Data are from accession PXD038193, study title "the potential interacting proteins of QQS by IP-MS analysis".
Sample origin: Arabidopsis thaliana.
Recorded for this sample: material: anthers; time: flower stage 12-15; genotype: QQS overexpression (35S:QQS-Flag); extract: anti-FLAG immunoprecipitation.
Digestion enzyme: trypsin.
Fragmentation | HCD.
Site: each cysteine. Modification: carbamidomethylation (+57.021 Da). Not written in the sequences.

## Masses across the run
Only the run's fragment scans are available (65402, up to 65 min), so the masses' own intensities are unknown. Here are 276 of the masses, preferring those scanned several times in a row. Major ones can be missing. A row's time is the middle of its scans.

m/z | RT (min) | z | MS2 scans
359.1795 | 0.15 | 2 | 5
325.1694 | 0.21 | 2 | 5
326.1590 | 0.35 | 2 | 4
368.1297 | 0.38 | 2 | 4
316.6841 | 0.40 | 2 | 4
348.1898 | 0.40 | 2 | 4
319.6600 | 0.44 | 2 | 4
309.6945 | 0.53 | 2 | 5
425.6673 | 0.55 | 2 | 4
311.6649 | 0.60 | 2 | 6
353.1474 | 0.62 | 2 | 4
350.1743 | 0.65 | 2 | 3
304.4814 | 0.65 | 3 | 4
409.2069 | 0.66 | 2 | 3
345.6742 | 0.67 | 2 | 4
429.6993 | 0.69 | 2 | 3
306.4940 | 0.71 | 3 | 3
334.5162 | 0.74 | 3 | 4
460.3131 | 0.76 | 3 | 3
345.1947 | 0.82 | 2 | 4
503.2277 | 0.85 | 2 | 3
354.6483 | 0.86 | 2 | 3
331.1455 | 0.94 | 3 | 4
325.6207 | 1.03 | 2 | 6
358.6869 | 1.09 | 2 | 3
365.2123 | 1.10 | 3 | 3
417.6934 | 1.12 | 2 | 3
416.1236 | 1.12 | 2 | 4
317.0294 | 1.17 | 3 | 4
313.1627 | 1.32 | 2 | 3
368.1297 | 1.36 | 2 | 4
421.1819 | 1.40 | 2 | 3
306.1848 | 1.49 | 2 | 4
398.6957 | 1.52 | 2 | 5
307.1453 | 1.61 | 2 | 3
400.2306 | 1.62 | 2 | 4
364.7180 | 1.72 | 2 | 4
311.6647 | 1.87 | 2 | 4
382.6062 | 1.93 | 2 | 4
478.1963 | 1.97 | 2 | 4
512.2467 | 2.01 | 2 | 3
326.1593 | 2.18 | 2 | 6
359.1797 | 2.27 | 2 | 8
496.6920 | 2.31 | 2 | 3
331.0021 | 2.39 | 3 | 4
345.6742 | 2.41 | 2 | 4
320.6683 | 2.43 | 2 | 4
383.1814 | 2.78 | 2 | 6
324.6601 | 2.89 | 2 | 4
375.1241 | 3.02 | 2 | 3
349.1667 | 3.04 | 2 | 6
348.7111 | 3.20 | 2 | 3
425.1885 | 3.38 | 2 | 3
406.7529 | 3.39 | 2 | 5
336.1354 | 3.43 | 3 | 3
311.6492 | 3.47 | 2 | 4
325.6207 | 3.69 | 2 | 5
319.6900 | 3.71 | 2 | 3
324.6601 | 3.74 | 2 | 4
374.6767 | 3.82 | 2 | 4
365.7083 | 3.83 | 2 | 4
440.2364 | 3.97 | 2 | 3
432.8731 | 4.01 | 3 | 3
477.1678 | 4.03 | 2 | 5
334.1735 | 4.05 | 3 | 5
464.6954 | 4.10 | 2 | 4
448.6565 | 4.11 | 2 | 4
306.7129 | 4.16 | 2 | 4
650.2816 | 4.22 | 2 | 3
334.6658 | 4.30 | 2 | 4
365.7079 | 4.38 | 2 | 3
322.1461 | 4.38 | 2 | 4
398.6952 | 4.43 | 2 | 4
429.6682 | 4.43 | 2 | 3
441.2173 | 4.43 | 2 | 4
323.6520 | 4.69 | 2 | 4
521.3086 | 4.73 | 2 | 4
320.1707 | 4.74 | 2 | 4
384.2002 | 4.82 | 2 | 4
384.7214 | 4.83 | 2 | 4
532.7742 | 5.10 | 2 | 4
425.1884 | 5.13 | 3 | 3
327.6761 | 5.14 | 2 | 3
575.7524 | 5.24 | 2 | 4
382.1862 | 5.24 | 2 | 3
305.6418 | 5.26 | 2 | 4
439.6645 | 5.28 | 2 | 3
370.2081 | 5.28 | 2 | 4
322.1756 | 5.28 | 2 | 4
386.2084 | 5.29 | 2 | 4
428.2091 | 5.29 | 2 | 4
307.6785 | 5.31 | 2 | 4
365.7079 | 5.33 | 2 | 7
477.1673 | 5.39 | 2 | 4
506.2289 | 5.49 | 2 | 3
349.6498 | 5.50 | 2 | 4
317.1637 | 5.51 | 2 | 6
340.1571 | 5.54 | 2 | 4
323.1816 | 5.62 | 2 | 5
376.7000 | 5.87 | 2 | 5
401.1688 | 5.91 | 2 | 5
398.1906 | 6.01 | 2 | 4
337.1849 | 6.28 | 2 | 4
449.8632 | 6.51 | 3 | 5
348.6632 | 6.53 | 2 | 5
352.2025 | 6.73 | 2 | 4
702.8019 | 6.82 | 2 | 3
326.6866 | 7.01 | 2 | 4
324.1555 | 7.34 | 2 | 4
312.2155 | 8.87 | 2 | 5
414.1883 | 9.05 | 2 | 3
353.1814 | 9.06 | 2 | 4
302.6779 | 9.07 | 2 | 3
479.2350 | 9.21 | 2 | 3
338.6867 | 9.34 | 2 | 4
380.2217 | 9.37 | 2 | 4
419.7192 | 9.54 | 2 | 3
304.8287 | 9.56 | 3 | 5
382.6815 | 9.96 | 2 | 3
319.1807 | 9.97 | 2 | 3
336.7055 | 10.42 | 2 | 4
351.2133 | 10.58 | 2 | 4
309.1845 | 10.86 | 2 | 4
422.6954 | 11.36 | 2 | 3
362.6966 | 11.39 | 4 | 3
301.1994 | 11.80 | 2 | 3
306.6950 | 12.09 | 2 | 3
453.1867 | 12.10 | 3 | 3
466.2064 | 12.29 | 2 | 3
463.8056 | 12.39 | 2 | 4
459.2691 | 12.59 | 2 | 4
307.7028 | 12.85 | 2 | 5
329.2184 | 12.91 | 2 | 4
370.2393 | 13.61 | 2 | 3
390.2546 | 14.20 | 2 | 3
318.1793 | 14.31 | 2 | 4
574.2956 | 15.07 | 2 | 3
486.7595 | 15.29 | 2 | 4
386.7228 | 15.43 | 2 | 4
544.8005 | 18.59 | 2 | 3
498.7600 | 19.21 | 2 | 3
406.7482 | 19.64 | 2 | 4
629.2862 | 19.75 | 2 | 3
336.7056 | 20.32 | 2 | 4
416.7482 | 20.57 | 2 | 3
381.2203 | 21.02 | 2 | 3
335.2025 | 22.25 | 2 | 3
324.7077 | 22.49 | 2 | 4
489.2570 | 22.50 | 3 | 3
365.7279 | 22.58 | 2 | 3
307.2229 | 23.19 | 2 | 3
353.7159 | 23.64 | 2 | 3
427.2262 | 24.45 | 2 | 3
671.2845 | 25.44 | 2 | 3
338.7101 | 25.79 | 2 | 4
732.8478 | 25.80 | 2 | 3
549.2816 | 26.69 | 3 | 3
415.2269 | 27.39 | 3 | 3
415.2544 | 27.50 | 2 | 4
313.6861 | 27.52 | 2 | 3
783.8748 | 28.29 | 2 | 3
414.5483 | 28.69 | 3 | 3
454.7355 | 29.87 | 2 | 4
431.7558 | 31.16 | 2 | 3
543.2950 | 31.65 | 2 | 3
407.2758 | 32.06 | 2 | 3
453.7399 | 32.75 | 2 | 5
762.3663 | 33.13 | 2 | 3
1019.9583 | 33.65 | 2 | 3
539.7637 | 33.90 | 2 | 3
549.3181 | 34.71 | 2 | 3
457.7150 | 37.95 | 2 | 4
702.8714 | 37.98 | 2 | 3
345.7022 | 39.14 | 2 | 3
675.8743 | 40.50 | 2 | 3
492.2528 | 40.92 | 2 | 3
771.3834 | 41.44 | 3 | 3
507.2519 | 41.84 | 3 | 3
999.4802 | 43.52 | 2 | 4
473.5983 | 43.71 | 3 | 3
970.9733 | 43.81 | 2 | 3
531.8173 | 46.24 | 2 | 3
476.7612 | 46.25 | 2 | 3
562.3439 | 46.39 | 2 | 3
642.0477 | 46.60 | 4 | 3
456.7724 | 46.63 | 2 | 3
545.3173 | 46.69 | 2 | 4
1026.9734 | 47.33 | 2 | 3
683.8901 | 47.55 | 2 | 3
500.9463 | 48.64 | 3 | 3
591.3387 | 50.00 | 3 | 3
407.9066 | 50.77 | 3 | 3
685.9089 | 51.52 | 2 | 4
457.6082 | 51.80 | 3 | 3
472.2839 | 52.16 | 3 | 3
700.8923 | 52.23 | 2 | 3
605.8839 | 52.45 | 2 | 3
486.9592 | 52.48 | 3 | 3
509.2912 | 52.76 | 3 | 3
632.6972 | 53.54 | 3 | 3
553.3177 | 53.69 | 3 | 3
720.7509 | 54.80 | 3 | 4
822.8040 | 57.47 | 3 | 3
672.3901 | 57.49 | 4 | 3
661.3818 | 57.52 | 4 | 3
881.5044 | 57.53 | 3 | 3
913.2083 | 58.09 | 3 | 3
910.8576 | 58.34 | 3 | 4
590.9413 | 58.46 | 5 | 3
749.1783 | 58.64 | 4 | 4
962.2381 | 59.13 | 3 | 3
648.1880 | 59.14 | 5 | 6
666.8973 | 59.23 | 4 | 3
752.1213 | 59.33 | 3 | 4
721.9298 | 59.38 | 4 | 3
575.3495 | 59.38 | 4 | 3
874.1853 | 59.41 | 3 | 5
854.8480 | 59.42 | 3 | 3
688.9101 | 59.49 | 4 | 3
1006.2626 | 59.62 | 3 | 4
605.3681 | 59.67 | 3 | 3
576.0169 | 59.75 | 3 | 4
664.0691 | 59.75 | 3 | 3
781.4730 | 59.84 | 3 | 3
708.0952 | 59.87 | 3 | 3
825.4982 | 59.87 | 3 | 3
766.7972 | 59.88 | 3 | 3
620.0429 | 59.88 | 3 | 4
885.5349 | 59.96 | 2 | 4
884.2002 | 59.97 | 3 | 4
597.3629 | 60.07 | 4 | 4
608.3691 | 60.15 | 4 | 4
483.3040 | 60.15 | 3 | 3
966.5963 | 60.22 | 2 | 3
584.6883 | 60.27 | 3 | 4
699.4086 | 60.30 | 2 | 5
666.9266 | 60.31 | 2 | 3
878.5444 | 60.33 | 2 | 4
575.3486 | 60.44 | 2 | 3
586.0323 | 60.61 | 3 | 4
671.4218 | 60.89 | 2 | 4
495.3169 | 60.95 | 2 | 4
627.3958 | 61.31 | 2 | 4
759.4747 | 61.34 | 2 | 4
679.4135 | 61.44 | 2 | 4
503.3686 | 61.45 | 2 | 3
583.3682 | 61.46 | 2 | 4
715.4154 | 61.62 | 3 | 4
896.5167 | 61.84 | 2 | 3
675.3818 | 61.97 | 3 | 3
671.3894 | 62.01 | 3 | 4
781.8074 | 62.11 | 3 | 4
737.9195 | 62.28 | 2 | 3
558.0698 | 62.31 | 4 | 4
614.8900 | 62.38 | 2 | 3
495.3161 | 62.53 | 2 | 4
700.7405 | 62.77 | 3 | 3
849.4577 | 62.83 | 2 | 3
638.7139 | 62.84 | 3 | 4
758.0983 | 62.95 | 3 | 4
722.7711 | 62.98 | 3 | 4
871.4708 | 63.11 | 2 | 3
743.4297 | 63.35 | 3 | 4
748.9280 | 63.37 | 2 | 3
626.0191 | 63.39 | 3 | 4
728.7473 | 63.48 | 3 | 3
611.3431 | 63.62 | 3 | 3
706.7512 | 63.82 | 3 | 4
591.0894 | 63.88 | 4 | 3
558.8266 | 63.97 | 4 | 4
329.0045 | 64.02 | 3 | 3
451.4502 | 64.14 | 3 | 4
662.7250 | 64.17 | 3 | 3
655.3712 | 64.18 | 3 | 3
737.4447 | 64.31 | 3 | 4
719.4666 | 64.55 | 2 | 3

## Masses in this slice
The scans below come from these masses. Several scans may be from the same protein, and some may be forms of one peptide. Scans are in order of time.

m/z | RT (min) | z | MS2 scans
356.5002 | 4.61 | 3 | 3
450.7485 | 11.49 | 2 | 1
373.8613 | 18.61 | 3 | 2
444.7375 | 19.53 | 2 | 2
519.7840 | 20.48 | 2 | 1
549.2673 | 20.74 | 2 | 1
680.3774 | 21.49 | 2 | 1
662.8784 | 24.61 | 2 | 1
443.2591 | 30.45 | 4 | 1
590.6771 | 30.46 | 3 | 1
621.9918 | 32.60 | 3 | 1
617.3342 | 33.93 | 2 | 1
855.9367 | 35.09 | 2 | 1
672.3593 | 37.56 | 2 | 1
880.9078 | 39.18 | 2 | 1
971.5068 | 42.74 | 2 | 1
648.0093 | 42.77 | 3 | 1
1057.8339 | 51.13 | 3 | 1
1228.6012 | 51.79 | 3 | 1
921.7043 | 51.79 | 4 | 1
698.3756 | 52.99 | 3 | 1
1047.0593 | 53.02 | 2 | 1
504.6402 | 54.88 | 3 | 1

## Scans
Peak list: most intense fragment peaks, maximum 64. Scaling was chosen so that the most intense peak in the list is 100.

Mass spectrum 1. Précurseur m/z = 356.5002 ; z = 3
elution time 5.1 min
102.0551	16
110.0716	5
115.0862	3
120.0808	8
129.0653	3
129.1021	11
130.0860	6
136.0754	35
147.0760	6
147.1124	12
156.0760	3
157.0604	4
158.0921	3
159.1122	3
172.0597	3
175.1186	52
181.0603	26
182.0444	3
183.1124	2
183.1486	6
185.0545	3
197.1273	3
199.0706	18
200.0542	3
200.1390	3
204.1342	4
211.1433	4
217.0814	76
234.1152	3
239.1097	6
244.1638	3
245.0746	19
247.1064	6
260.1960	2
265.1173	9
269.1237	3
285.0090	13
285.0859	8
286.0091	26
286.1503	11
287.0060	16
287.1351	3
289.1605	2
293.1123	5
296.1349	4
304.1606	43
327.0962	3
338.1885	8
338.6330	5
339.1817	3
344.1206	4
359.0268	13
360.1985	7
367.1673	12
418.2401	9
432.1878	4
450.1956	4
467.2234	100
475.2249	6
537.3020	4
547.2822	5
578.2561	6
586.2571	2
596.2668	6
Possible sequences:
* THGAPEDANR (strong)
Source protein: Superoxide dismutase [Cu-Zn] 1 (CSD1, P24704)
Labelled peaks: 175.1186 -> y1+, 289.1605 -> y2+, 360.1985 -> y3+, 475.2249 -> y4+, 296.1349 -> b3+, 367.1673 -> b4+, 158.0921 -> y1-NH3+, 586.2571 -> y5-H2O+, 102.0551 -> imm. E, 110.0716 -> imm. H

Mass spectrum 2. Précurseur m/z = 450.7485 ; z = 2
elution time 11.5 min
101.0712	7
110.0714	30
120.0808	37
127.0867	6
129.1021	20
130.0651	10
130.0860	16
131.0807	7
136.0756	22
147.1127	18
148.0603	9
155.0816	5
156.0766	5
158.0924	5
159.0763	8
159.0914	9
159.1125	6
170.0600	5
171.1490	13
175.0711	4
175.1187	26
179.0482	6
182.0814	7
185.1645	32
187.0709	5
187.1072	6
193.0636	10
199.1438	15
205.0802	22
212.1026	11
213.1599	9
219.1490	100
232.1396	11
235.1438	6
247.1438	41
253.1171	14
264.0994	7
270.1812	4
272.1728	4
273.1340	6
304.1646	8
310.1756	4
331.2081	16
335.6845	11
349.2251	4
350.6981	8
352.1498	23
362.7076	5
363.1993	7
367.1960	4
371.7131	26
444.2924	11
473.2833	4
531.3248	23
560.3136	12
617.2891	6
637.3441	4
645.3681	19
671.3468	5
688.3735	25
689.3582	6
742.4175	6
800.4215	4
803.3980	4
Possible sequences:
* TGPNSIVGR (very strong)
Source protein: Superoxide dismutase [Cu-Zn] 1 (CSD1, P24704)
Labelled peaks: 175.1187 -> y1+, 232.1396 -> y2+, 331.2081 -> y3+, 444.2924 -> y4+, 531.3248 -> y5+, 645.3681 -> y6+, 742.4175 -> y7+, 371.7131 -> y7++, 159.0763 -> b2+, 158.0924 -> y1-NH3+, 362.7076 -> y7-H2O++, 363.1993 -> y7-NH3++, 131.0807 -> a2+, 270.1812 -> internal IVG

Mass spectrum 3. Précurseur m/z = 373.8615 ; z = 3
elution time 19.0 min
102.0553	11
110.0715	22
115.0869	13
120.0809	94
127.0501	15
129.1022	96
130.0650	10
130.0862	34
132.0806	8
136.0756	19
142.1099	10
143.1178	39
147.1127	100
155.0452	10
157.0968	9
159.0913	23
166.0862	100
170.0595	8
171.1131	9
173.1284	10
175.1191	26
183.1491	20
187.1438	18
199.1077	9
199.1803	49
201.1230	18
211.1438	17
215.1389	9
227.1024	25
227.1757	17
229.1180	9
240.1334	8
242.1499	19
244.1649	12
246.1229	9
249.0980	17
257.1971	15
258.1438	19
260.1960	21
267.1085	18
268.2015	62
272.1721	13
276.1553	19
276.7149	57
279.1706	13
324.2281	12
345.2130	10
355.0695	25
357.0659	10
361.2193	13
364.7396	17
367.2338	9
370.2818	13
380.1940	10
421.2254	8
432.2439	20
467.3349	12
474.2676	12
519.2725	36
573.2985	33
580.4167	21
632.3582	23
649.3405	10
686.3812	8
Possible sequences:
* GNWLDIHHK (weak)
* TTLHDLYEK (very weak)
Source protein: Calcyclin-binding protein (At1g30070, F4I4Q9), if the peptide is right
Labelled peaks under the best match: 147.1127 -> y1+, 421.2254 -> y3+, 649.3405 -> y5+, 129.1022 -> y1-H2O+, 130.0862 -> y1-NH3+, 155.0452 -> b2-NH3+, 110.0715 -> imm. H, 159.0913 -> imm. W

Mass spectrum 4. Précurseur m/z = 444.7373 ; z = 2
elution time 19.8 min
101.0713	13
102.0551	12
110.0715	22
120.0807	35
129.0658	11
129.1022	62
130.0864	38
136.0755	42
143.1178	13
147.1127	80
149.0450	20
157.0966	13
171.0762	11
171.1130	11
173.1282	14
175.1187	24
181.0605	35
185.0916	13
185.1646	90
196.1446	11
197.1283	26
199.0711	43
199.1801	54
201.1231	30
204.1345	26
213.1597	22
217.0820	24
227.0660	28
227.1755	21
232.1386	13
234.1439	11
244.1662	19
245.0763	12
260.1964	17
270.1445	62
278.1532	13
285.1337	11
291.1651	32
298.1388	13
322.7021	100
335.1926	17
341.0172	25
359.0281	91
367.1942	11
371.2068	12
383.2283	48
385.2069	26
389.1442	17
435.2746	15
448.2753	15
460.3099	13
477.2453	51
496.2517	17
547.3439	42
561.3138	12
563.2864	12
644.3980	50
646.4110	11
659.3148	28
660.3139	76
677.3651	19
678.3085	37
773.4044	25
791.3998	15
Possible sequences:
* EDPSSLIK (very strong)
Source protein: Acetylglutamate kinase, chloroplastic (NAGK, Q9SCL7)
Labelled peaks: 147.1127 -> y1+, 260.1964 -> y2+, 460.3099 -> y4+, 547.3439 -> y5+, 644.3980 -> y6+, 322.7021 -> y6++, 245.0763 -> b2+, 129.1022 -> y1-H2O+, 130.0864 -> y1-NH3+, 371.2068 -> y7-H2O++, 227.0660 -> b2-H2O+, 102.0551 -> a1+, 217.0820 -> a2+, 385.2069 -> internal PSSL

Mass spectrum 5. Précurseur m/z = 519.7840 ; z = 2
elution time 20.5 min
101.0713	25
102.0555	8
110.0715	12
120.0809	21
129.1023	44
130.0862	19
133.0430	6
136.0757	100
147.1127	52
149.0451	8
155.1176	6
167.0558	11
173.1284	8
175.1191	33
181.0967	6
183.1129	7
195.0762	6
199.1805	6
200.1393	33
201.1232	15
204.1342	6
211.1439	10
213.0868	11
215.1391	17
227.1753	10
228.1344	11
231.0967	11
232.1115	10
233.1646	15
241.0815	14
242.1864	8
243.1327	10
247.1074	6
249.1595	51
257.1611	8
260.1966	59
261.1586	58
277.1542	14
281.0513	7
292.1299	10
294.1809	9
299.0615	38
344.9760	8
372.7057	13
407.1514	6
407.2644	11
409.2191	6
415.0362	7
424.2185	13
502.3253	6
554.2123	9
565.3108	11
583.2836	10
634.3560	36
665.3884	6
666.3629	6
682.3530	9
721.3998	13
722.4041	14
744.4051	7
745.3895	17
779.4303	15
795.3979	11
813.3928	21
Possible sequences:
* LYQPLYNK (strong)
Source protein: Nucleosome assembly protein 1;3 (NAP1;3, Q94K07)
Labelled peaks: 147.1127 -> y1+, 261.1586 -> y2+, 424.2185 -> y3+, 634.3560 -> y5+, 277.1542 -> b2+, 129.1023 -> y1-H2O+, 130.0862 -> y1-NH3+, 745.3895 -> y6-NH3+, 249.1595 -> a2+, 101.0713 -> imm. Q, 136.0757 -> imm. Y

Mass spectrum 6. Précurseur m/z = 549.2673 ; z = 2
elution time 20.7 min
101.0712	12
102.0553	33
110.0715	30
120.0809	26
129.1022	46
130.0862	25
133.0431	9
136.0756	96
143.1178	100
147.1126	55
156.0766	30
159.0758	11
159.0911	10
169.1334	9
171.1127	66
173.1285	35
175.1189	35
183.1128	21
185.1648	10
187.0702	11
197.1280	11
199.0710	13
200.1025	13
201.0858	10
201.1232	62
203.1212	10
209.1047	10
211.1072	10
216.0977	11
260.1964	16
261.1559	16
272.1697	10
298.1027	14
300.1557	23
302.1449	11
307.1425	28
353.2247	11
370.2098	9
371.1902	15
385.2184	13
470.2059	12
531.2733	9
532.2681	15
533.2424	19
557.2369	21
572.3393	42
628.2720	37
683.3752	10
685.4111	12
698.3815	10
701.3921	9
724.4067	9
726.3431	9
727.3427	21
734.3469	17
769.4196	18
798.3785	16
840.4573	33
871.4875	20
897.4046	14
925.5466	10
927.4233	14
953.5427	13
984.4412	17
Possible sequences:
* GLEAVASYCK (very strong)
Source protein: GRR1-like protein 1 (GRH1, Q9ZR12)
Labelled peaks: 147.1126 -> y1+, 307.1425 -> y2+, 470.2059 -> y3+, 557.2369 -> y4+, 628.2720 -> y5+, 727.3427 -> y6+, 798.3785 -> y7+, 927.4233 -> y8+, 171.1127 -> b2+, 300.1557 -> b3+, 371.1902 -> b4+, 129.1022 -> y1-H2O+, 130.0862 -> y1-NH3+, 143.1178 -> a2+, 102.0553 -> imm. E, 133.0431 -> imm. C(cam), 136.0756 -> imm. Y

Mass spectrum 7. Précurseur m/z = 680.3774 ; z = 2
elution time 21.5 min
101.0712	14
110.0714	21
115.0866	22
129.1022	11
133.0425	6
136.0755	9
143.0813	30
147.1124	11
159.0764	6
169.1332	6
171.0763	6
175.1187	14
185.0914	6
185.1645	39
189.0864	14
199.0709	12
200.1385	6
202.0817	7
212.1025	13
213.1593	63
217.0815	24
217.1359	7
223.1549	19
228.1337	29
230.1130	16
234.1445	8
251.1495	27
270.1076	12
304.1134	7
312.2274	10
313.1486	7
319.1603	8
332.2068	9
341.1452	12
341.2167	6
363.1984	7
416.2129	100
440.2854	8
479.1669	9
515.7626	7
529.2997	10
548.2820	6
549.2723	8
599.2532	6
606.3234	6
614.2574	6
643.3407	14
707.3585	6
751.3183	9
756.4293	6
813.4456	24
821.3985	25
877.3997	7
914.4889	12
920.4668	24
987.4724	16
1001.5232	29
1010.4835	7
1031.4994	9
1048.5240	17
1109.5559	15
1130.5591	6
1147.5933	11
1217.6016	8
Possible sequences:
* VLVQVNTSGEVSK (very strong)
Source protein: Pyridoxal phosphate homeostasis protein (F10M23.200, Q9SZ26)
Labelled peaks: 147.1124 -> y1+, 234.1445 -> y2+, 707.3585 -> y7+, 821.3985 -> y8+, 920.4668 -> y9+, 1048.5240 -> y10+, 1147.5933 -> y11+, 213.1593 -> b2+, 312.2274 -> b3+, 440.2854 -> b4+, 129.1022 -> y1-H2O+, 1031.4994 -> y10-NH3+, 515.7626 -> y10-H2O++, 1130.5591 -> y11-NH3+, 185.1645 -> a2+, 341.2167 -> internal LVQ, 101.0712 -> imm. Q

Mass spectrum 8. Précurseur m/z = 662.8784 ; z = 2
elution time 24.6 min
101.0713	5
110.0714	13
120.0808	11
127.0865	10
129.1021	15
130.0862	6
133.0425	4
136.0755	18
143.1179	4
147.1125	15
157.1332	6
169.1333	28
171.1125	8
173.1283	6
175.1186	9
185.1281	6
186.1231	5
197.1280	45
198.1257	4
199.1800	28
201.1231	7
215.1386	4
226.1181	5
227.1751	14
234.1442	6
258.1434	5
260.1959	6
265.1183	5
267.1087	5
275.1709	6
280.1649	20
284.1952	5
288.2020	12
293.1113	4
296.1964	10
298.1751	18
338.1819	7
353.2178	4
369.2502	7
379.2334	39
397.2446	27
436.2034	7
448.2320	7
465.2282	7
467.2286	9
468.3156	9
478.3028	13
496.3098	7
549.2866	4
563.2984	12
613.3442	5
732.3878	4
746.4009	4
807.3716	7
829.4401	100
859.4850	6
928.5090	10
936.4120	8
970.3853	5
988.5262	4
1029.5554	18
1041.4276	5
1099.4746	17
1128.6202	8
Possible sequences:
* VPVTVPAPVSSSGK (very strong)
Source protein: Calcyclin-binding protein (At1g30070, F4I4Q9)
Labelled peaks: 147.1125 -> y1+, 465.2282 -> y5+, 732.3878 -> y8+, 829.4401 -> y9+, 928.5090 -> y10+, 1029.5554 -> y11+, 1128.6202 -> y12+, 613.3442 -> y13++, 197.1280 -> b2+, 296.1964 -> b3+, 397.2446 -> b4+, 496.3098 -> b5+, 129.1021 -> y1-H2O+, 130.0862 -> y1-NH3+, 186.1231 -> y2-H2O+, 379.2334 -> b4-H2O+, 478.3028 -> b5-H2O+, 169.1333 -> a2+, 369.2502 -> a4+, 468.3156 -> a5+, 173.1283 -> internal VT-CO, 201.1231 -> internal VT, 280.1649 -> internal PVT-H2O, 298.1751 -> internal PVT

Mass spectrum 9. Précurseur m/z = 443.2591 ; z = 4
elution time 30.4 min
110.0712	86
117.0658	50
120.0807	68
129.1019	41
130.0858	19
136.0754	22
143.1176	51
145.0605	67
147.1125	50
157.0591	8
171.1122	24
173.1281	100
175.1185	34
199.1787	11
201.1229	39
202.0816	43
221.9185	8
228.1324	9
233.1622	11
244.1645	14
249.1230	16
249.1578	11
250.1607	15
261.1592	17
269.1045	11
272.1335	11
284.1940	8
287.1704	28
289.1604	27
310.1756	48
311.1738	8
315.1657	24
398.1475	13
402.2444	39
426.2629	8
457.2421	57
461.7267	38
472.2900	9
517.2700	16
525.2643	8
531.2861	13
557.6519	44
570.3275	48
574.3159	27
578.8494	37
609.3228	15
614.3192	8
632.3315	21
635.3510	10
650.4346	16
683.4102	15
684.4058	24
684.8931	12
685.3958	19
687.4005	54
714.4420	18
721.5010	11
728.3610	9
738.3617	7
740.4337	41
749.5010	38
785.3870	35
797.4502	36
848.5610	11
Possible sequences:
* VGLRPILVHGGGPDINR (very strong)
Source protein: Acetylglutamate kinase, chloroplastic (NAGK, Q9SCL7)
Labelled peaks: 175.1185 -> y1+, 289.1604 -> y2+, 402.2444 -> y3+, 517.2700 -> y4+, 614.3192 -> y5+, 728.3610 -> y7+, 785.3870 -> y8+, 461.7267 -> y9++, 557.6519 -> y16+++, 749.5010 -> b7+, 848.5610 -> b8+, 578.8494 -> b12++, 684.8931 -> b14++, 272.1335 -> y2-NH3+, 129.1019 -> a2+, 721.5010 -> a7+, 110.0712 -> imm. H, 685.3958 -> b14++ 13C

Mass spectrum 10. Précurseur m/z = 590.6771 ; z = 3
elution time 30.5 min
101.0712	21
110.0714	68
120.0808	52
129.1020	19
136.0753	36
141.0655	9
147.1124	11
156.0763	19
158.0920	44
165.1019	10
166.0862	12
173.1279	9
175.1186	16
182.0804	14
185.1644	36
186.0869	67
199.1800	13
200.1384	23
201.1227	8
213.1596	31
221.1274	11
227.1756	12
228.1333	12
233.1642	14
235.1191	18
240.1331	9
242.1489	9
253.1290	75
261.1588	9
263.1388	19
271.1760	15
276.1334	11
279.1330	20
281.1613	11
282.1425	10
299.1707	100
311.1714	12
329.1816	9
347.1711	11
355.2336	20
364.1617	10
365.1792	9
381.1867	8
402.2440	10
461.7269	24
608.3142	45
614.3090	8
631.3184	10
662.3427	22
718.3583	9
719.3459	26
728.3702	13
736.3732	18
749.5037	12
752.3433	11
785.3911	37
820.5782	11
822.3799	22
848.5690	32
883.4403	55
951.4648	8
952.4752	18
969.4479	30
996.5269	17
The same neutral mass as scan 9, at another charge and at about the same time. Recurring here: scan 9's b7+, b8+, y1+, y3+, y7+, y8+ and y9++.
Possible sequences:
* VGLRPILVHGGGPDINR (strong)
Source protein: Acetylglutamate kinase, chloroplastic (NAGK, Q9SCL7)
Labelled peaks: 175.1186 -> y1+, 402.2440 -> y3+, 728.3702 -> y7+, 785.3911 -> y8+, 461.7269 -> y9++, 749.5037 -> b7+, 848.5690 -> b8+, 158.0920 -> y1-NH3+, 129.1020 -> a2+, 820.5782 -> a8+, 110.0714 -> imm. H

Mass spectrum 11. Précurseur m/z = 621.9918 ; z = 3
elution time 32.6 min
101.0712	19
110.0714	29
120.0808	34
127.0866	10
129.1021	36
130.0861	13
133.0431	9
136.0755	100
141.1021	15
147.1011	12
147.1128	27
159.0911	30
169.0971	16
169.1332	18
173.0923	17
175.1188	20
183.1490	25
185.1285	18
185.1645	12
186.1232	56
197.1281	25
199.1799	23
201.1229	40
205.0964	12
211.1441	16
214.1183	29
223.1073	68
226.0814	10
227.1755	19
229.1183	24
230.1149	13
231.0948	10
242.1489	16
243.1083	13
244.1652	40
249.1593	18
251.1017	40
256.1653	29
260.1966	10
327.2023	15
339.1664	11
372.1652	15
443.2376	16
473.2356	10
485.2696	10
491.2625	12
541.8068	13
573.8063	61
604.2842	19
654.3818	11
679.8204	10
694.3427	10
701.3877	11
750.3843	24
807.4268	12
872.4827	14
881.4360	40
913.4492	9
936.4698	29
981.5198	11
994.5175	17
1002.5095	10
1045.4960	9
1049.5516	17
Possible sequences:
* QNLAGQHSDVLENLTPK (moderate)
Source protein: Nucleosome assembly protein 1;3 (NAP1;3, Q94K07), if the peptide is right
Labelled peaks: 147.1128 -> y1+, 244.1652 -> y2+, 701.3877 -> y6+, 243.1083 -> b2+, 129.1021 -> y1-H2O+, 130.0861 -> y1-NH3+, 327.2023 -> y3-H2O+, 226.0814 -> b2-NH3+, 339.1664 -> b3-NH3+, 101.0712 -> a1+, 110.0714 -> imm. H

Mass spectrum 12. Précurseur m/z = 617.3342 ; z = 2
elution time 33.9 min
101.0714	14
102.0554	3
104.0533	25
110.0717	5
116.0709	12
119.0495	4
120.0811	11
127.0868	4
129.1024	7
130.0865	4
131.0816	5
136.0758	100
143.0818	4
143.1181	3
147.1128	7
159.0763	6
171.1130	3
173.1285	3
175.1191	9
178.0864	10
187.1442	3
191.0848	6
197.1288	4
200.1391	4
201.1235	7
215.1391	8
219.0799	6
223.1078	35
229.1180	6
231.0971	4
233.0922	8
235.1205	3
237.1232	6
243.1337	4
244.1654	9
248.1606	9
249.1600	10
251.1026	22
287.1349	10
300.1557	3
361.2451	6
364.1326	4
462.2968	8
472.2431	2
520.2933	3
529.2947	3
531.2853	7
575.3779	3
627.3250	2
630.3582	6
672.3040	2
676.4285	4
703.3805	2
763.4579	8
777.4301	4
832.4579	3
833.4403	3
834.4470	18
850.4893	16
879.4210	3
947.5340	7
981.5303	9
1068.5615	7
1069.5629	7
Possible sequences:
* SAQLGFVGEVAR (very strong)
Source protein: Acetylglutamate kinase, chloroplastic (NAGK, Q9SCL7)
Labelled peaks: 175.1191 -> y1+, 531.2853 -> y5+, 630.3582 -> y6+, 777.4301 -> y7+, 834.4470 -> y8+, 947.5340 -> y9+, 159.0763 -> b2+, 287.1349 -> b3+, 703.3805 -> b7+, 529.2947 -> y10-H2O++, 131.0816 -> a2+, 101.0714 -> imm. Q, 102.0554 -> imm. E, 120.0811 -> imm. F

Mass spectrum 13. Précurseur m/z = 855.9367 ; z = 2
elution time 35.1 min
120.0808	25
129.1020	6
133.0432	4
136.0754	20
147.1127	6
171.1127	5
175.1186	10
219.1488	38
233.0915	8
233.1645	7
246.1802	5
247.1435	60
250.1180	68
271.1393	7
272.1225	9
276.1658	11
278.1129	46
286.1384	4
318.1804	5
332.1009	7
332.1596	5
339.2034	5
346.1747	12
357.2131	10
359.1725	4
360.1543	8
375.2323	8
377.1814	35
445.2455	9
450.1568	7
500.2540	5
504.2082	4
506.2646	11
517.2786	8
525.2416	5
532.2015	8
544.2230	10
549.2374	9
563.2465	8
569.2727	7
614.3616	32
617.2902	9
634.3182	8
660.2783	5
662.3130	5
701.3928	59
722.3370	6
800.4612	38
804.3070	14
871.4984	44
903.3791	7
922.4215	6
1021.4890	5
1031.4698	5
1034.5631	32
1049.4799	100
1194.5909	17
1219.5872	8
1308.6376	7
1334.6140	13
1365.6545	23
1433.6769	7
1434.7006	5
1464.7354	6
Possible sequences:
* VFVGNCYAVSPAAVTR (very strong)
Source protein: GRR1-like protein 1 (GRH1, Q9ZR12)
Labelled peaks: 175.1186 -> y1+, 276.1658 -> y2+, 375.2323 -> y3+, 614.3616 -> y6+, 701.3928 -> y7+, 800.4612 -> y8+, 871.4984 -> y9+, 1034.5631 -> y10+, 1194.5909 -> y11+, 1308.6376 -> y12+, 1365.6545 -> y13+, 1464.7354 -> y14+, 247.1435 -> b2+, 517.2786 -> b5+, 500.2540 -> b5-NH3+, 660.2783 -> b6-NH3+, 219.1488 -> a2+, 171.1127 -> internal AV, 271.1393 -> internal VGN, 332.1009 -> internal GNC, 339.2034 -> internal PAAV, 120.0808 -> imm. F, 133.0432 -> imm. C(cam), 136.0754 -> imm. Y
Likely interfering peptide: NYVDGIPTETDMEVK [z=2] - 147.1127 -> y1+, 246.1802 -> y2+, 278.1129 -> b2+, 377.1814 -> b3+, 506.2646 -> y4+, 662.3130 -> b6+, 722.3370 -> y6+, 1049.4799 -> y9+, 1219.5872 -> y11+, 1334.6140 -> y12+, 1433.6769 -> y13+

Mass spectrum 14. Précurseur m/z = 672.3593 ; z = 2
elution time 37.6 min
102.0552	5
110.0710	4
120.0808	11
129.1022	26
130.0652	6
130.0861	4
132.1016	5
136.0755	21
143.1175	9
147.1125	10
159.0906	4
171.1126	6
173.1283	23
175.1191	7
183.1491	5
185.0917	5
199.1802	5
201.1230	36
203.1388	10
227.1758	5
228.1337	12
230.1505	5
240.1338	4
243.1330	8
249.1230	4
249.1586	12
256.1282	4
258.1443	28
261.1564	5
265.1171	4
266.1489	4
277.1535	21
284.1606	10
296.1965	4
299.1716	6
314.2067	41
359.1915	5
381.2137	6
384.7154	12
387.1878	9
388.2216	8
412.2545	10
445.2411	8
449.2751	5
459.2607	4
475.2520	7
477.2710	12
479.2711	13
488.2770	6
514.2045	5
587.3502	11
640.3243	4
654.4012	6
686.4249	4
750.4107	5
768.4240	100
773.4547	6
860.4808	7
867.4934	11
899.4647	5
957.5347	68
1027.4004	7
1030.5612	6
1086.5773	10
Possible sequences:
* SGIEPSSVVELAR (very strong)
Source protein: Pyridoxal phosphate homeostasis protein (F10M23.200, Q9SZ26)
Labelled peaks: 175.1191 -> y1+, 488.2770 -> y4+, 587.3502 -> y5+, 686.4249 -> y6+, 773.4547 -> y7+, 860.4808 -> y8+, 957.5347 -> y9+, 479.2711 -> y9++, 1086.5773 -> y10+, 258.1443 -> b3+, 387.1878 -> b4+, 240.1338 -> b3-H2O+, 230.1505 -> a3+, 359.1915 -> a4+, 102.0552 -> imm. E

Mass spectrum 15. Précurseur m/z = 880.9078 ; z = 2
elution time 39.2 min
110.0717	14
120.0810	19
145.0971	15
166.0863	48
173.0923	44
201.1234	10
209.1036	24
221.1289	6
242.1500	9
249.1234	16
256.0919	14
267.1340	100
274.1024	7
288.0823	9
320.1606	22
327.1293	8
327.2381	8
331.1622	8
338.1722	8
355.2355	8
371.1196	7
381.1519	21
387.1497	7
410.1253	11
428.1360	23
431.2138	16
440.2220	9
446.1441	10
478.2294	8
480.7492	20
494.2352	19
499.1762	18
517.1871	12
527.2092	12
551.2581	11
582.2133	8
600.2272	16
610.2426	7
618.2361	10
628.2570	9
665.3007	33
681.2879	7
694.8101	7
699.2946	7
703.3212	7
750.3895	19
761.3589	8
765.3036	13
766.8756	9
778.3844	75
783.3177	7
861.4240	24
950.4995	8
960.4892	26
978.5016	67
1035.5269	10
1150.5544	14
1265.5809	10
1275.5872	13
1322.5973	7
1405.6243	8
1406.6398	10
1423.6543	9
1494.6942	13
Possible sequences:
* HAGDLGNITVGDDGTATF (very strong)
Source protein: Superoxide dismutase [Cu-Zn] 1 (CSD1, P24704)
Labelled peaks: 166.0863 -> y1+, 267.1340 -> y2+, 338.1722 -> y3+, 783.3177 -> y8+, 209.1036 -> b2+, 381.1519 -> b4+, 494.2352 -> b5+, 551.2581 -> b6+, 665.3007 -> b7+, 778.3844 -> b8+, 440.2220 -> b9++, 978.5016 -> b10+, 1035.5269 -> b11+, 1150.5544 -> b12+, 1265.5809 -> b13+, 1322.5973 -> b14+, 1423.6543 -> b15+, 1494.6942 -> b16+, 249.1234 -> y2-H2O+, 320.1606 -> y3-H2O+, 478.2294 -> y5-H2O+, 765.3036 -> y8-H2O+, 761.3589 -> b8-NH3+, 861.4240 -> b9-H2O+, 431.2138 -> b9-H2O++, 960.4892 -> b10-H2O+, 480.7492 -> b10-H2O++, 1405.6243 -> b15-H2O+, 703.3212 -> b15-H2O++, 750.3895 -> a8+, 145.0971 -> internal TA-CO, 173.0923 -> internal TA, 201.1234 -> internal TV, 256.0919 -> internal DGT-H2O, 274.1024 -> internal DGT, 288.0823 -> internal GDD, 331.1622 -> internal GTAT, 387.1497 -> internal VGDD, 110.0717 -> imm. H, 120.0810 -> imm. F, 1406.6398 -> b15-H2O+ 13C

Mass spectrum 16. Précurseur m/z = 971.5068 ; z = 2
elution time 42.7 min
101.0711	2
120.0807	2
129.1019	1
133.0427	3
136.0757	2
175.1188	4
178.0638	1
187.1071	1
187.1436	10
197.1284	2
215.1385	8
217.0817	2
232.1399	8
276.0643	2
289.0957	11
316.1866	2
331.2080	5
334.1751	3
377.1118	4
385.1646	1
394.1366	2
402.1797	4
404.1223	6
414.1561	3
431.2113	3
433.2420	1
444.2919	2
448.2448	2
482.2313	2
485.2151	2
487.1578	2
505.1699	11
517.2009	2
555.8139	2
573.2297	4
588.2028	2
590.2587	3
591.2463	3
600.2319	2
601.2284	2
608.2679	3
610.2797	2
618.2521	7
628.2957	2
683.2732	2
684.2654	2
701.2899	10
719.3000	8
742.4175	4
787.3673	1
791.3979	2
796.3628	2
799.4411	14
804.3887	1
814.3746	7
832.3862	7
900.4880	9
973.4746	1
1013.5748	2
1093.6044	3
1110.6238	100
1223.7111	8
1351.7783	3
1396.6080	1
Compared with scan 2, the neutral mass is about 1041.52 Da heavier. Shared peaks include scan 2's y1+, y2+, y3+, y4+ and y7+.
Possible sequences:
* TITDCQIPLTGPNSIVGR (very strong)
Source protein: Superoxide dismutase [Cu-Zn] 1 (CSD1, P24704)
Labelled peaks: 175.1188 -> y1+, 232.1399 -> y2+, 331.2080 -> y3+, 444.2919 -> y4+, 742.4175 -> y7+, 799.4411 -> y8+, 900.4880 -> y9+, 1013.5748 -> y10+, 1110.6238 -> y11+, 555.8139 -> y11++, 1223.7111 -> y12+, 1351.7783 -> y13+, 215.1385 -> b2+, 316.1866 -> b3+, 431.2113 -> b4+, 591.2463 -> b5+, 719.3000 -> b6+, 832.3862 -> b7+, 1093.6044 -> y11-NH3+, 197.1284 -> b2-H2O+, 573.2297 -> b5-H2O+, 701.2899 -> b6-H2O+, 814.3746 -> b7-H2O+, 187.1436 -> a2+, 804.3887 -> a7+, 217.0817 -> internal TD, 276.0643 -> internal DC, 289.0957 -> internal CQ, 377.1118 -> internal TDC, 402.1797 -> internal CQI, 404.1223 -> internal DCQ, 505.1699 -> internal TDCQ, 101.0711 -> imm. Q, 133.0427 -> imm. C(cam)

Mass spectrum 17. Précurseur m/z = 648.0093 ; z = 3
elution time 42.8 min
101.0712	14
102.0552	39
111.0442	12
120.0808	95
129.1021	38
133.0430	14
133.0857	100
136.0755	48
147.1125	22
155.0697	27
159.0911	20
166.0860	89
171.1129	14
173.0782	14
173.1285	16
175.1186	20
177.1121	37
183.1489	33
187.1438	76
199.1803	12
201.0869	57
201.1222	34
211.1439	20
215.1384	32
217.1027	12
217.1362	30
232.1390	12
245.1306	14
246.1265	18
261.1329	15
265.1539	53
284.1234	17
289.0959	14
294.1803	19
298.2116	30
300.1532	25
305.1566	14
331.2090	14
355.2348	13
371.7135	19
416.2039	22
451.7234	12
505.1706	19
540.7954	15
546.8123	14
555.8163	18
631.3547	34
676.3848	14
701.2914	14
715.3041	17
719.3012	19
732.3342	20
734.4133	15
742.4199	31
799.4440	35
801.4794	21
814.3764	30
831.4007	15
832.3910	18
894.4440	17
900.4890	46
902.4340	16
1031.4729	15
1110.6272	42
Same neutral mass as scan 16, in a different charge state and at about the same time. Recurring here: that scan's y1+, y2+, y3+, y7+, y8+, y9+, y11+ and y11++.
Possible sequences:
* TITDCQIPLTGPNSIVGR (very strong)
Source protein: Superoxide dismutase [Cu-Zn] 1 (CSD1, P24704)
Labelled peaks: 175.1186 -> y1+, 232.1390 -> y2+, 331.2090 -> y3+, 742.4199 -> y7+, 371.7135 -> y7++, 799.4440 -> y8+, 900.4890 -> y9+, 1110.6272 -> y11+, 555.8163 -> y11++, 676.3848 -> y13++, 215.1384 -> b2+, 719.3012 -> b6+, 832.3910 -> b7+, 546.8123 -> y11-H2O++, 701.2914 -> b6-H2O+, 814.3764 -> b7-H2O+, 187.1438 -> a2+, 505.1706 -> internal TDCQ, 101.0712 -> imm. Q, 133.0430 -> imm. C(cam)

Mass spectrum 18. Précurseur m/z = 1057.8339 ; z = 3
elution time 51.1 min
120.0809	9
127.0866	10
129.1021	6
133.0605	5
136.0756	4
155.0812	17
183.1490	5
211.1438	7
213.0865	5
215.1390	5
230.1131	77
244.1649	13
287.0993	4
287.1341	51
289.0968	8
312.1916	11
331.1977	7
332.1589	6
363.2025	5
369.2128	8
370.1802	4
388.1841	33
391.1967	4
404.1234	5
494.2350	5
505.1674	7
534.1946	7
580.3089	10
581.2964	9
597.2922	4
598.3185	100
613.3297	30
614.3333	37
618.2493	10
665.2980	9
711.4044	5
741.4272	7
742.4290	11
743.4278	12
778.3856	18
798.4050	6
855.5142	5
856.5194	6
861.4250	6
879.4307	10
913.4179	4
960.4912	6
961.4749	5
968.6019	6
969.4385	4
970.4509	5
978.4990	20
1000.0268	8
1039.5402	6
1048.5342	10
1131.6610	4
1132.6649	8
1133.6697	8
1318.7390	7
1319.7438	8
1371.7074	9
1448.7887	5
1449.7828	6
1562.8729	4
Compared with scan 15, this peptide measures about 1410.68 Da heavier. The peaks in common include scan 15's b5+, b7+, b8+ and b10+.
Possible sequences:
* HAGDLGNITVGDDGTATFTITDCQIPLTGPN (strong)
Source protein: Superoxide dismutase [Cu-Zn] 1 (CSD1, P24704)
Labelled peaks: 133.0605 -> y1+, 230.1131 -> y2+, 287.1341 -> y3+, 388.1841 -> y4+, 598.3185 -> y6+, 711.4044 -> y7+, 494.2350 -> b5+, 665.2980 -> b7+, 778.3856 -> b8+, 879.4307 -> b9+, 978.4990 -> b10+, 213.0865 -> y2-NH3+, 580.3089 -> y6-H2O+, 581.2964 -> y6-NH3+, 861.4250 -> b9-H2O+, 960.4912 -> b10-H2O+, 961.4749 -> b10-NH3+, 913.4179 -> b19-H2O++, 970.4509 -> b20-NH3++, 127.0866 -> internal GP-CO, 155.0812 -> internal GP, 183.1490 -> internal IP-CO, 211.1438 -> internal IP, 215.1390 -> internal IT, 289.0968 -> internal CQ, 312.1916 -> internal PLT, 369.2128 -> internal PLTG, 404.1234 -> internal DCQ, 505.1674 -> internal TDCQ, 120.0809 -> imm. F

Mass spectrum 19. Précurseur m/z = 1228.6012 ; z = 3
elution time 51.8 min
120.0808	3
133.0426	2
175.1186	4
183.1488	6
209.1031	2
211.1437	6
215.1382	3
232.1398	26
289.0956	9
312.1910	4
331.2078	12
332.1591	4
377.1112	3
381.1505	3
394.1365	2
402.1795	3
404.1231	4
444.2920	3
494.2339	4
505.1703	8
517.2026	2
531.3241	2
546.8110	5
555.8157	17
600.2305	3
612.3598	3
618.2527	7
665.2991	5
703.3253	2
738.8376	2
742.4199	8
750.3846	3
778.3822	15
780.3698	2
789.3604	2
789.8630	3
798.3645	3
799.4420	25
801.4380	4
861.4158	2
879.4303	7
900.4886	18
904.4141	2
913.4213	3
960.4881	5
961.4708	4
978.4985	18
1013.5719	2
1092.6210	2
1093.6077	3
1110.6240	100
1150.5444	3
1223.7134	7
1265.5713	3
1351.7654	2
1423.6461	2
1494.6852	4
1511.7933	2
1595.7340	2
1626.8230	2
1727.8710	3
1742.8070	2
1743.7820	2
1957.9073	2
Relative to scan 18, this peptide measures about 512.30 Da heavier. Recurring here: that scan's b5+, b7+, b8+, b9+ and b10+. Moved by the same mass: scan 18's y2+ to 742.4199 (y7+ here), y3+ to 799.4420 (y8+ here), y4+ to 900.4886 (y9+ here), y6+ to 1110.6240 (y11+ here), y7+ to 1223.7134 (y12+ here).
Possible sequences:
* HAGDLGNITVGDDGTATFTITDCQIPLTGPNSIVGR (very strong)
Source protein: Superoxide dismutase [Cu-Zn] 1 (CSD1, P24704)
Labelled peaks: 175.1186 -> y1+, 232.1398 -> y2+, 331.2078 -> y3+, 444.2920 -> y4+, 531.3241 -> y5+, 742.4199 -> y7+, 799.4420 -> y8+, 900.4886 -> y9+, 1013.5719 -> y10+, 1110.6240 -> y11+, 555.8157 -> y11++, 1223.7134 -> y12+, 612.3598 -> y12++, 1351.7654 -> y13+, 1511.7933 -> y14+, 1626.8230 -> y15+, 1727.8710 -> y16+, 209.1031 -> b2+, 381.1505 -> b4+, 494.2339 -> b5+, 665.2991 -> b7+, 778.3822 -> b8+, 879.4303 -> b9+, 978.4985 -> b10+, 1150.5444 -> b12+, 1265.5713 -> b13+, 1423.6461 -> b15+, 1494.6852 -> b16+, 1595.7340 -> b17+, 798.3645 -> b17++, 1742.8070 -> b18+, 1092.6210 -> y11-H2O+, 1093.6077 -> y11-NH3+, 546.8110 -> y11-H2O++, 861.4158 -> b9-H2O+, 960.4881 -> b10-H2O+, 961.4708 -> b10-NH3+, 703.3253 -> b15-H2O++, 738.8376 -> b16-H2O++, 789.3604 -> b17-H2O++, 913.4213 -> b19-H2O++, 750.3846 -> a8+, 183.1488 -> internal IP-CO, 211.1437 -> internal IP, 215.1382 -> internal IT, 289.0956 -> internal CQ, 312.1910 -> internal PLT, 377.1112 -> internal TDC, 402.1795 -> internal CQI, 404.1231 -> internal DCQ, 505.1703 -> internal TDCQ, 517.2026 -> internal DCQI, 120.0808 -> imm. F, 133.0426 -> imm. C(cam), 789.8630 -> b17-H2O++ 13C

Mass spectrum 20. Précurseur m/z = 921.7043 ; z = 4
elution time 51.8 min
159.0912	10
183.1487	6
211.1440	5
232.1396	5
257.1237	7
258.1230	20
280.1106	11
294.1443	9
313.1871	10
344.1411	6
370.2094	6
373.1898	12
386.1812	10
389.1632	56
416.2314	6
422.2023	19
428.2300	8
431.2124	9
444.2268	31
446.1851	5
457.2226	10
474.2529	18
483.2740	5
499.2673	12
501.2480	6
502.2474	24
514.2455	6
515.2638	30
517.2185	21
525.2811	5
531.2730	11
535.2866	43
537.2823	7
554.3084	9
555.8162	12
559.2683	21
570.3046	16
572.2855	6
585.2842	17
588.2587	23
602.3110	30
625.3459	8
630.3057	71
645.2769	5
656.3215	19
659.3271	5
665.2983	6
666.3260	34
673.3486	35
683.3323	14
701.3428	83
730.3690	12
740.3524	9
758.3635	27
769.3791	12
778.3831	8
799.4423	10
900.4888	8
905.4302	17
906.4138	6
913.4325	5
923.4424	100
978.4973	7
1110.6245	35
Same neutral mass as scan 19, at another charge and at about the same time. The peaks in common include that scan's b7+, b8+, b10+, y2+, y8+, y9+, y11+ and y11++.
Possible sequences:
* HAGDLGNITVGDDGTATFTITDCQIPLTGPNSIVGR (weak)
Source protein: Superoxide dismutase [Cu-Zn] 1 (CSD1, P24704), if the peptide is right
Labelled peaks: 232.1396 -> y2+, 799.4423 -> y8+, 900.4888 -> y9+, 1110.6245 -> y11+, 555.8162 -> y11++, 665.2983 -> b7+, 778.3831 -> b8+, 978.4973 -> b10+, 431.2124 -> b9-H2O++

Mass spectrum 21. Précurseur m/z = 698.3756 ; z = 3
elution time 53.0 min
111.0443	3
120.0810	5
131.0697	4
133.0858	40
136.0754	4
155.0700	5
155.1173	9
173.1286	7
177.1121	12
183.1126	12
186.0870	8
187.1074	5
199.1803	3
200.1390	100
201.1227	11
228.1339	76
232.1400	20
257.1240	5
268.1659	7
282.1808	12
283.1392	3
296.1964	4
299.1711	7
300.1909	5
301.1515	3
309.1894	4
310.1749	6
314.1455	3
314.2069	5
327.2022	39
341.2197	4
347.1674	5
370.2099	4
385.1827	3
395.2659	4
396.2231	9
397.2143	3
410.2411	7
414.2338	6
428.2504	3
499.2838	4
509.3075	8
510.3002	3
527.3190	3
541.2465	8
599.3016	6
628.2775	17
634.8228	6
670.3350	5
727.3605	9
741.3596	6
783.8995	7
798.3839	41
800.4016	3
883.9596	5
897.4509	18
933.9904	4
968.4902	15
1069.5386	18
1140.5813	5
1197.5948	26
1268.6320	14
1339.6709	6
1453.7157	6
Possible sequences:
* NLVSLINAAGATAVGLSGHDGR (very strong)
Source protein: Acetylglutamate kinase, chloroplastic (NAGK, Q9SCL7)
Labelled peaks: 232.1400 -> y2+, 347.1674 -> y3+, 541.2465 -> y5+, 628.2775 -> y6+, 741.3596 -> y7+, 798.3839 -> y8+, 897.4509 -> y9+, 968.4902 -> y10+, 1069.5386 -> y11+, 1140.5813 -> y12+, 1197.5948 -> y13+, 599.3016 -> y13++, 1268.6320 -> y14+, 634.8228 -> y14++, 1339.6709 -> y15+, 670.3350 -> y15++, 1453.7157 -> y16+, 727.3605 -> y16++, 783.8995 -> y17++, 883.9596 -> y19++, 228.1339 -> b2+, 327.2022 -> b3+, 414.2338 -> b4+, 527.3190 -> b5+, 309.1894 -> b3-H2O+, 310.1749 -> b3-NH3+, 396.2231 -> b4-H2O+, 509.3075 -> b5-H2O+, 200.1390 -> a2+, 173.1286 -> internal SL-CO, 183.1126 -> internal SL-H2O, 186.0870 -> internal NA, 187.1074 -> internal VS, 201.1227 -> internal SL, 257.1240 -> internal NAA, 282.1808 -> internal LVS-H2O, 296.1964 -> internal SLI-H2O, 299.1711 -> internal INA, 300.1909 -> internal LVS, 301.1515 -> internal AGAT, 314.1455 -> internal NAAG, 314.2069 -> internal SLI, 341.2197 -> internal LIN, 370.2099 -> internal INAA, 428.2504 -> internal SLIN

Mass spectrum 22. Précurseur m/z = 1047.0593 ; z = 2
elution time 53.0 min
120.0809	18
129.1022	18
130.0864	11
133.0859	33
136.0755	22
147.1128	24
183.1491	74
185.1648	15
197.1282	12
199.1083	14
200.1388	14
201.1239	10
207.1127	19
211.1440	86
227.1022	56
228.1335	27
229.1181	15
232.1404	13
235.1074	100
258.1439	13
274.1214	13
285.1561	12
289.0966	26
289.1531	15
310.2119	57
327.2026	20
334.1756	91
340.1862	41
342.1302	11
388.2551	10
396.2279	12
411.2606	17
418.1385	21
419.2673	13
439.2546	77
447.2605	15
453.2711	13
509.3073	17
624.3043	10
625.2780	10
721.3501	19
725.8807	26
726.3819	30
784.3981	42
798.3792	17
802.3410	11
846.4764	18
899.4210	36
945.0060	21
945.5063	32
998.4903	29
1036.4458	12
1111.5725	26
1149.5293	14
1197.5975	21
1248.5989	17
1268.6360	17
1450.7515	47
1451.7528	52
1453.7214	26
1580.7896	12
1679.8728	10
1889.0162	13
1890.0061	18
Same neutral mass as scan 21, in a different charge state and at about the same time. Recurring here: scan 21's b2+, b3+, y2+, y8+, y13+, y14+ and y16+.
Possible sequences:
* NLVSLINAAGATAVGLSGHDGR (strong)
Source protein: Acetylglutamate kinase, chloroplastic (NAGK, Q9SCL7)
Labelled peaks: 232.1404 -> y2+, 798.3792 -> y8+, 1197.5975 -> y13+, 1268.6360 -> y14+, 1453.7214 -> y16+, 1679.8728 -> y18+, 228.1335 -> b2+, 327.2026 -> b3+, 396.2279 -> b4-H2O+, 509.3073 -> b5-H2O+, 200.1388 -> a2+
Likely interfering peptide: YAVICQENGLVPIVEPEILVDGSHDIQK [z=3] - 147.1128 -> y1+, 235.1074 -> b2+, 334.1756 -> b3+, 388.2551 -> y3+, 447.2605 -> b4+, 784.3981 -> y7+, 899.4210 -> y8+, 998.4903 -> y9+, 1111.5725 -> y10+, 1450.7515 -> y13+

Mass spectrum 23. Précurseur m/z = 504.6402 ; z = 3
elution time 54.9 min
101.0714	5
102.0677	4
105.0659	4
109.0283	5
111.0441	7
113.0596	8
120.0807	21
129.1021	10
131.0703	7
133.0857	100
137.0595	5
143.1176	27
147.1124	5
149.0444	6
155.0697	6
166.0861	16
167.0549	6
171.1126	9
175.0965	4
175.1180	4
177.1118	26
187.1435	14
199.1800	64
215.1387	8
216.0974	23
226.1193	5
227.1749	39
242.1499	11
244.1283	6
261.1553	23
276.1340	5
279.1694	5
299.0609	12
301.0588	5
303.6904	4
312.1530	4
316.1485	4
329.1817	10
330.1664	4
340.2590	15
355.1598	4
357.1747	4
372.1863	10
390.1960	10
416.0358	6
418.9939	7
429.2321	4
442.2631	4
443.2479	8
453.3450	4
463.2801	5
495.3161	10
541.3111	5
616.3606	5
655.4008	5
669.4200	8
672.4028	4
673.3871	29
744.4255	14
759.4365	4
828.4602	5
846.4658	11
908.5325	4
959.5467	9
Possible sequences:
* LILLTDVAGILENK (very strong)
Source protein: Acetylglutamate kinase, chloroplastic (NAGK, Q9SCL7)
Labelled peaks: 147.1124 -> y1+, 261.1553 -> y2+, 390.1960 -> y3+, 616.3606 -> y5+, 673.3871 -> y6+, 744.4255 -> y7+, 227.1749 -> b2+, 340.2590 -> b3+, 453.3450 -> b4+, 669.4200 -> b6+, 129.1021 -> y1-H2O+, 244.1283 -> y2-NH3+, 372.1863 -> y3-H2O+, 199.1800 -> a2+, 242.1499 -> internal AGI, 312.1530 -> internal LTD-H2O, 316.1485 -> internal TDV, 330.1664 -> internal LTD, 357.1747 -> internal LEN, 429.2321 -> internal LTDV, 443.2479 -> internal LLTD

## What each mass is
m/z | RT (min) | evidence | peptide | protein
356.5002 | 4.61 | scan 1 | THGAPEDANR | CSD1
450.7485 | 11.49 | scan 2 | TGPNSIVGR | CSD1
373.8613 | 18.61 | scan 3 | GNWLDIHHK (uncertain) | Calcyclin-binding protein (F4I4Q9), if the peptide is right
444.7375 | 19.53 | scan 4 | EDPSSLIK | NAGK
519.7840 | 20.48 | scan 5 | LYQPLYNK | NAP1;3
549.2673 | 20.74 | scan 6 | GLEAVASYCK | GRH1
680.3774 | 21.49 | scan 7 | VLVQVNTSGEVSK | F10M23.200
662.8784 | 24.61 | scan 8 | VPVTVPAPVSSSGK | Calcyclin-binding protein (F4I4Q9)
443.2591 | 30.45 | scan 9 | VGLRPILVHGGGPDINR | NAGK
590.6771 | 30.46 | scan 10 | VGLRPILVHGGGPDINR | NAGK
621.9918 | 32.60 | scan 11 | QNLAGQHSDVLENLTPK (uncertain) | NAP1;3, if the peptide is right
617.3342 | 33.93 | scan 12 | SAQLGFVGEVAR | NAGK
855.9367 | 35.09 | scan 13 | VFVGNCYAVSPAAVTR | GRH1
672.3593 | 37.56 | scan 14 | SGIEPSSVVELAR | F10M23.200
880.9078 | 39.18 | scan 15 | HAGDLGNITVGDDGTATF | CSD1
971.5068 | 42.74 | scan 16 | TITDCQIPLTGPNSIVGR | CSD1
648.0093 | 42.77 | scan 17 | TITDCQIPLTGPNSIVGR | CSD1
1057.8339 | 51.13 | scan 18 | HAGDLGNITVGDDGTATFTITDCQIPLTGPN | CSD1
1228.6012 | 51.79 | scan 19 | HAGDLGNITVGDDGTATFTITDCQIPLTGPNSIVGR | CSD1
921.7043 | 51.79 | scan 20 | HAGDLGNITVGDDGTATFTITDCQIPLTGPNSIVGR (uncertain) | CSD1, if the peptide is right
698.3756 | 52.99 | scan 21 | NLVSLINAAGATAVGLSGHDGR | NAGK
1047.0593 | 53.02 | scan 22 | NLVSLINAAGATAVGLSGHDGR | NAGK
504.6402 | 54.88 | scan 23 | LILLTDVAGILENK | NAGK

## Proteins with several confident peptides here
- Scans 1, 2, 15, 16, 17, 18 and 19: 6 peptides of Superoxide dismutase [Cu-Zn] 1 (CSD1, P24704). These scans cover residues 69-114 of its 152 residues. Scan 20 may belong here too.
- Scans 4, 9, 10, 12, 21, 22 and 23: 5 peptides of Acetylglutamate kinase, chloroplastic (NAGK, Q9SCL7). These scans cover residues 116-132, 169-190, 200-211 and 261-282 of its 347 residues.
- Scans 6 and 13: 2 peptides of GRR1-like protein 1 (GRH1, Q9ZR12). These scans cover residues 44-59 and 325-334 of its 585 residues.
- Scans 7 and 14: 2 peptides of Pyridoxal phosphate homeostasis protein (F10M23.200, Q9SZ26). These scans cover residues 131-156 of its 262 residues.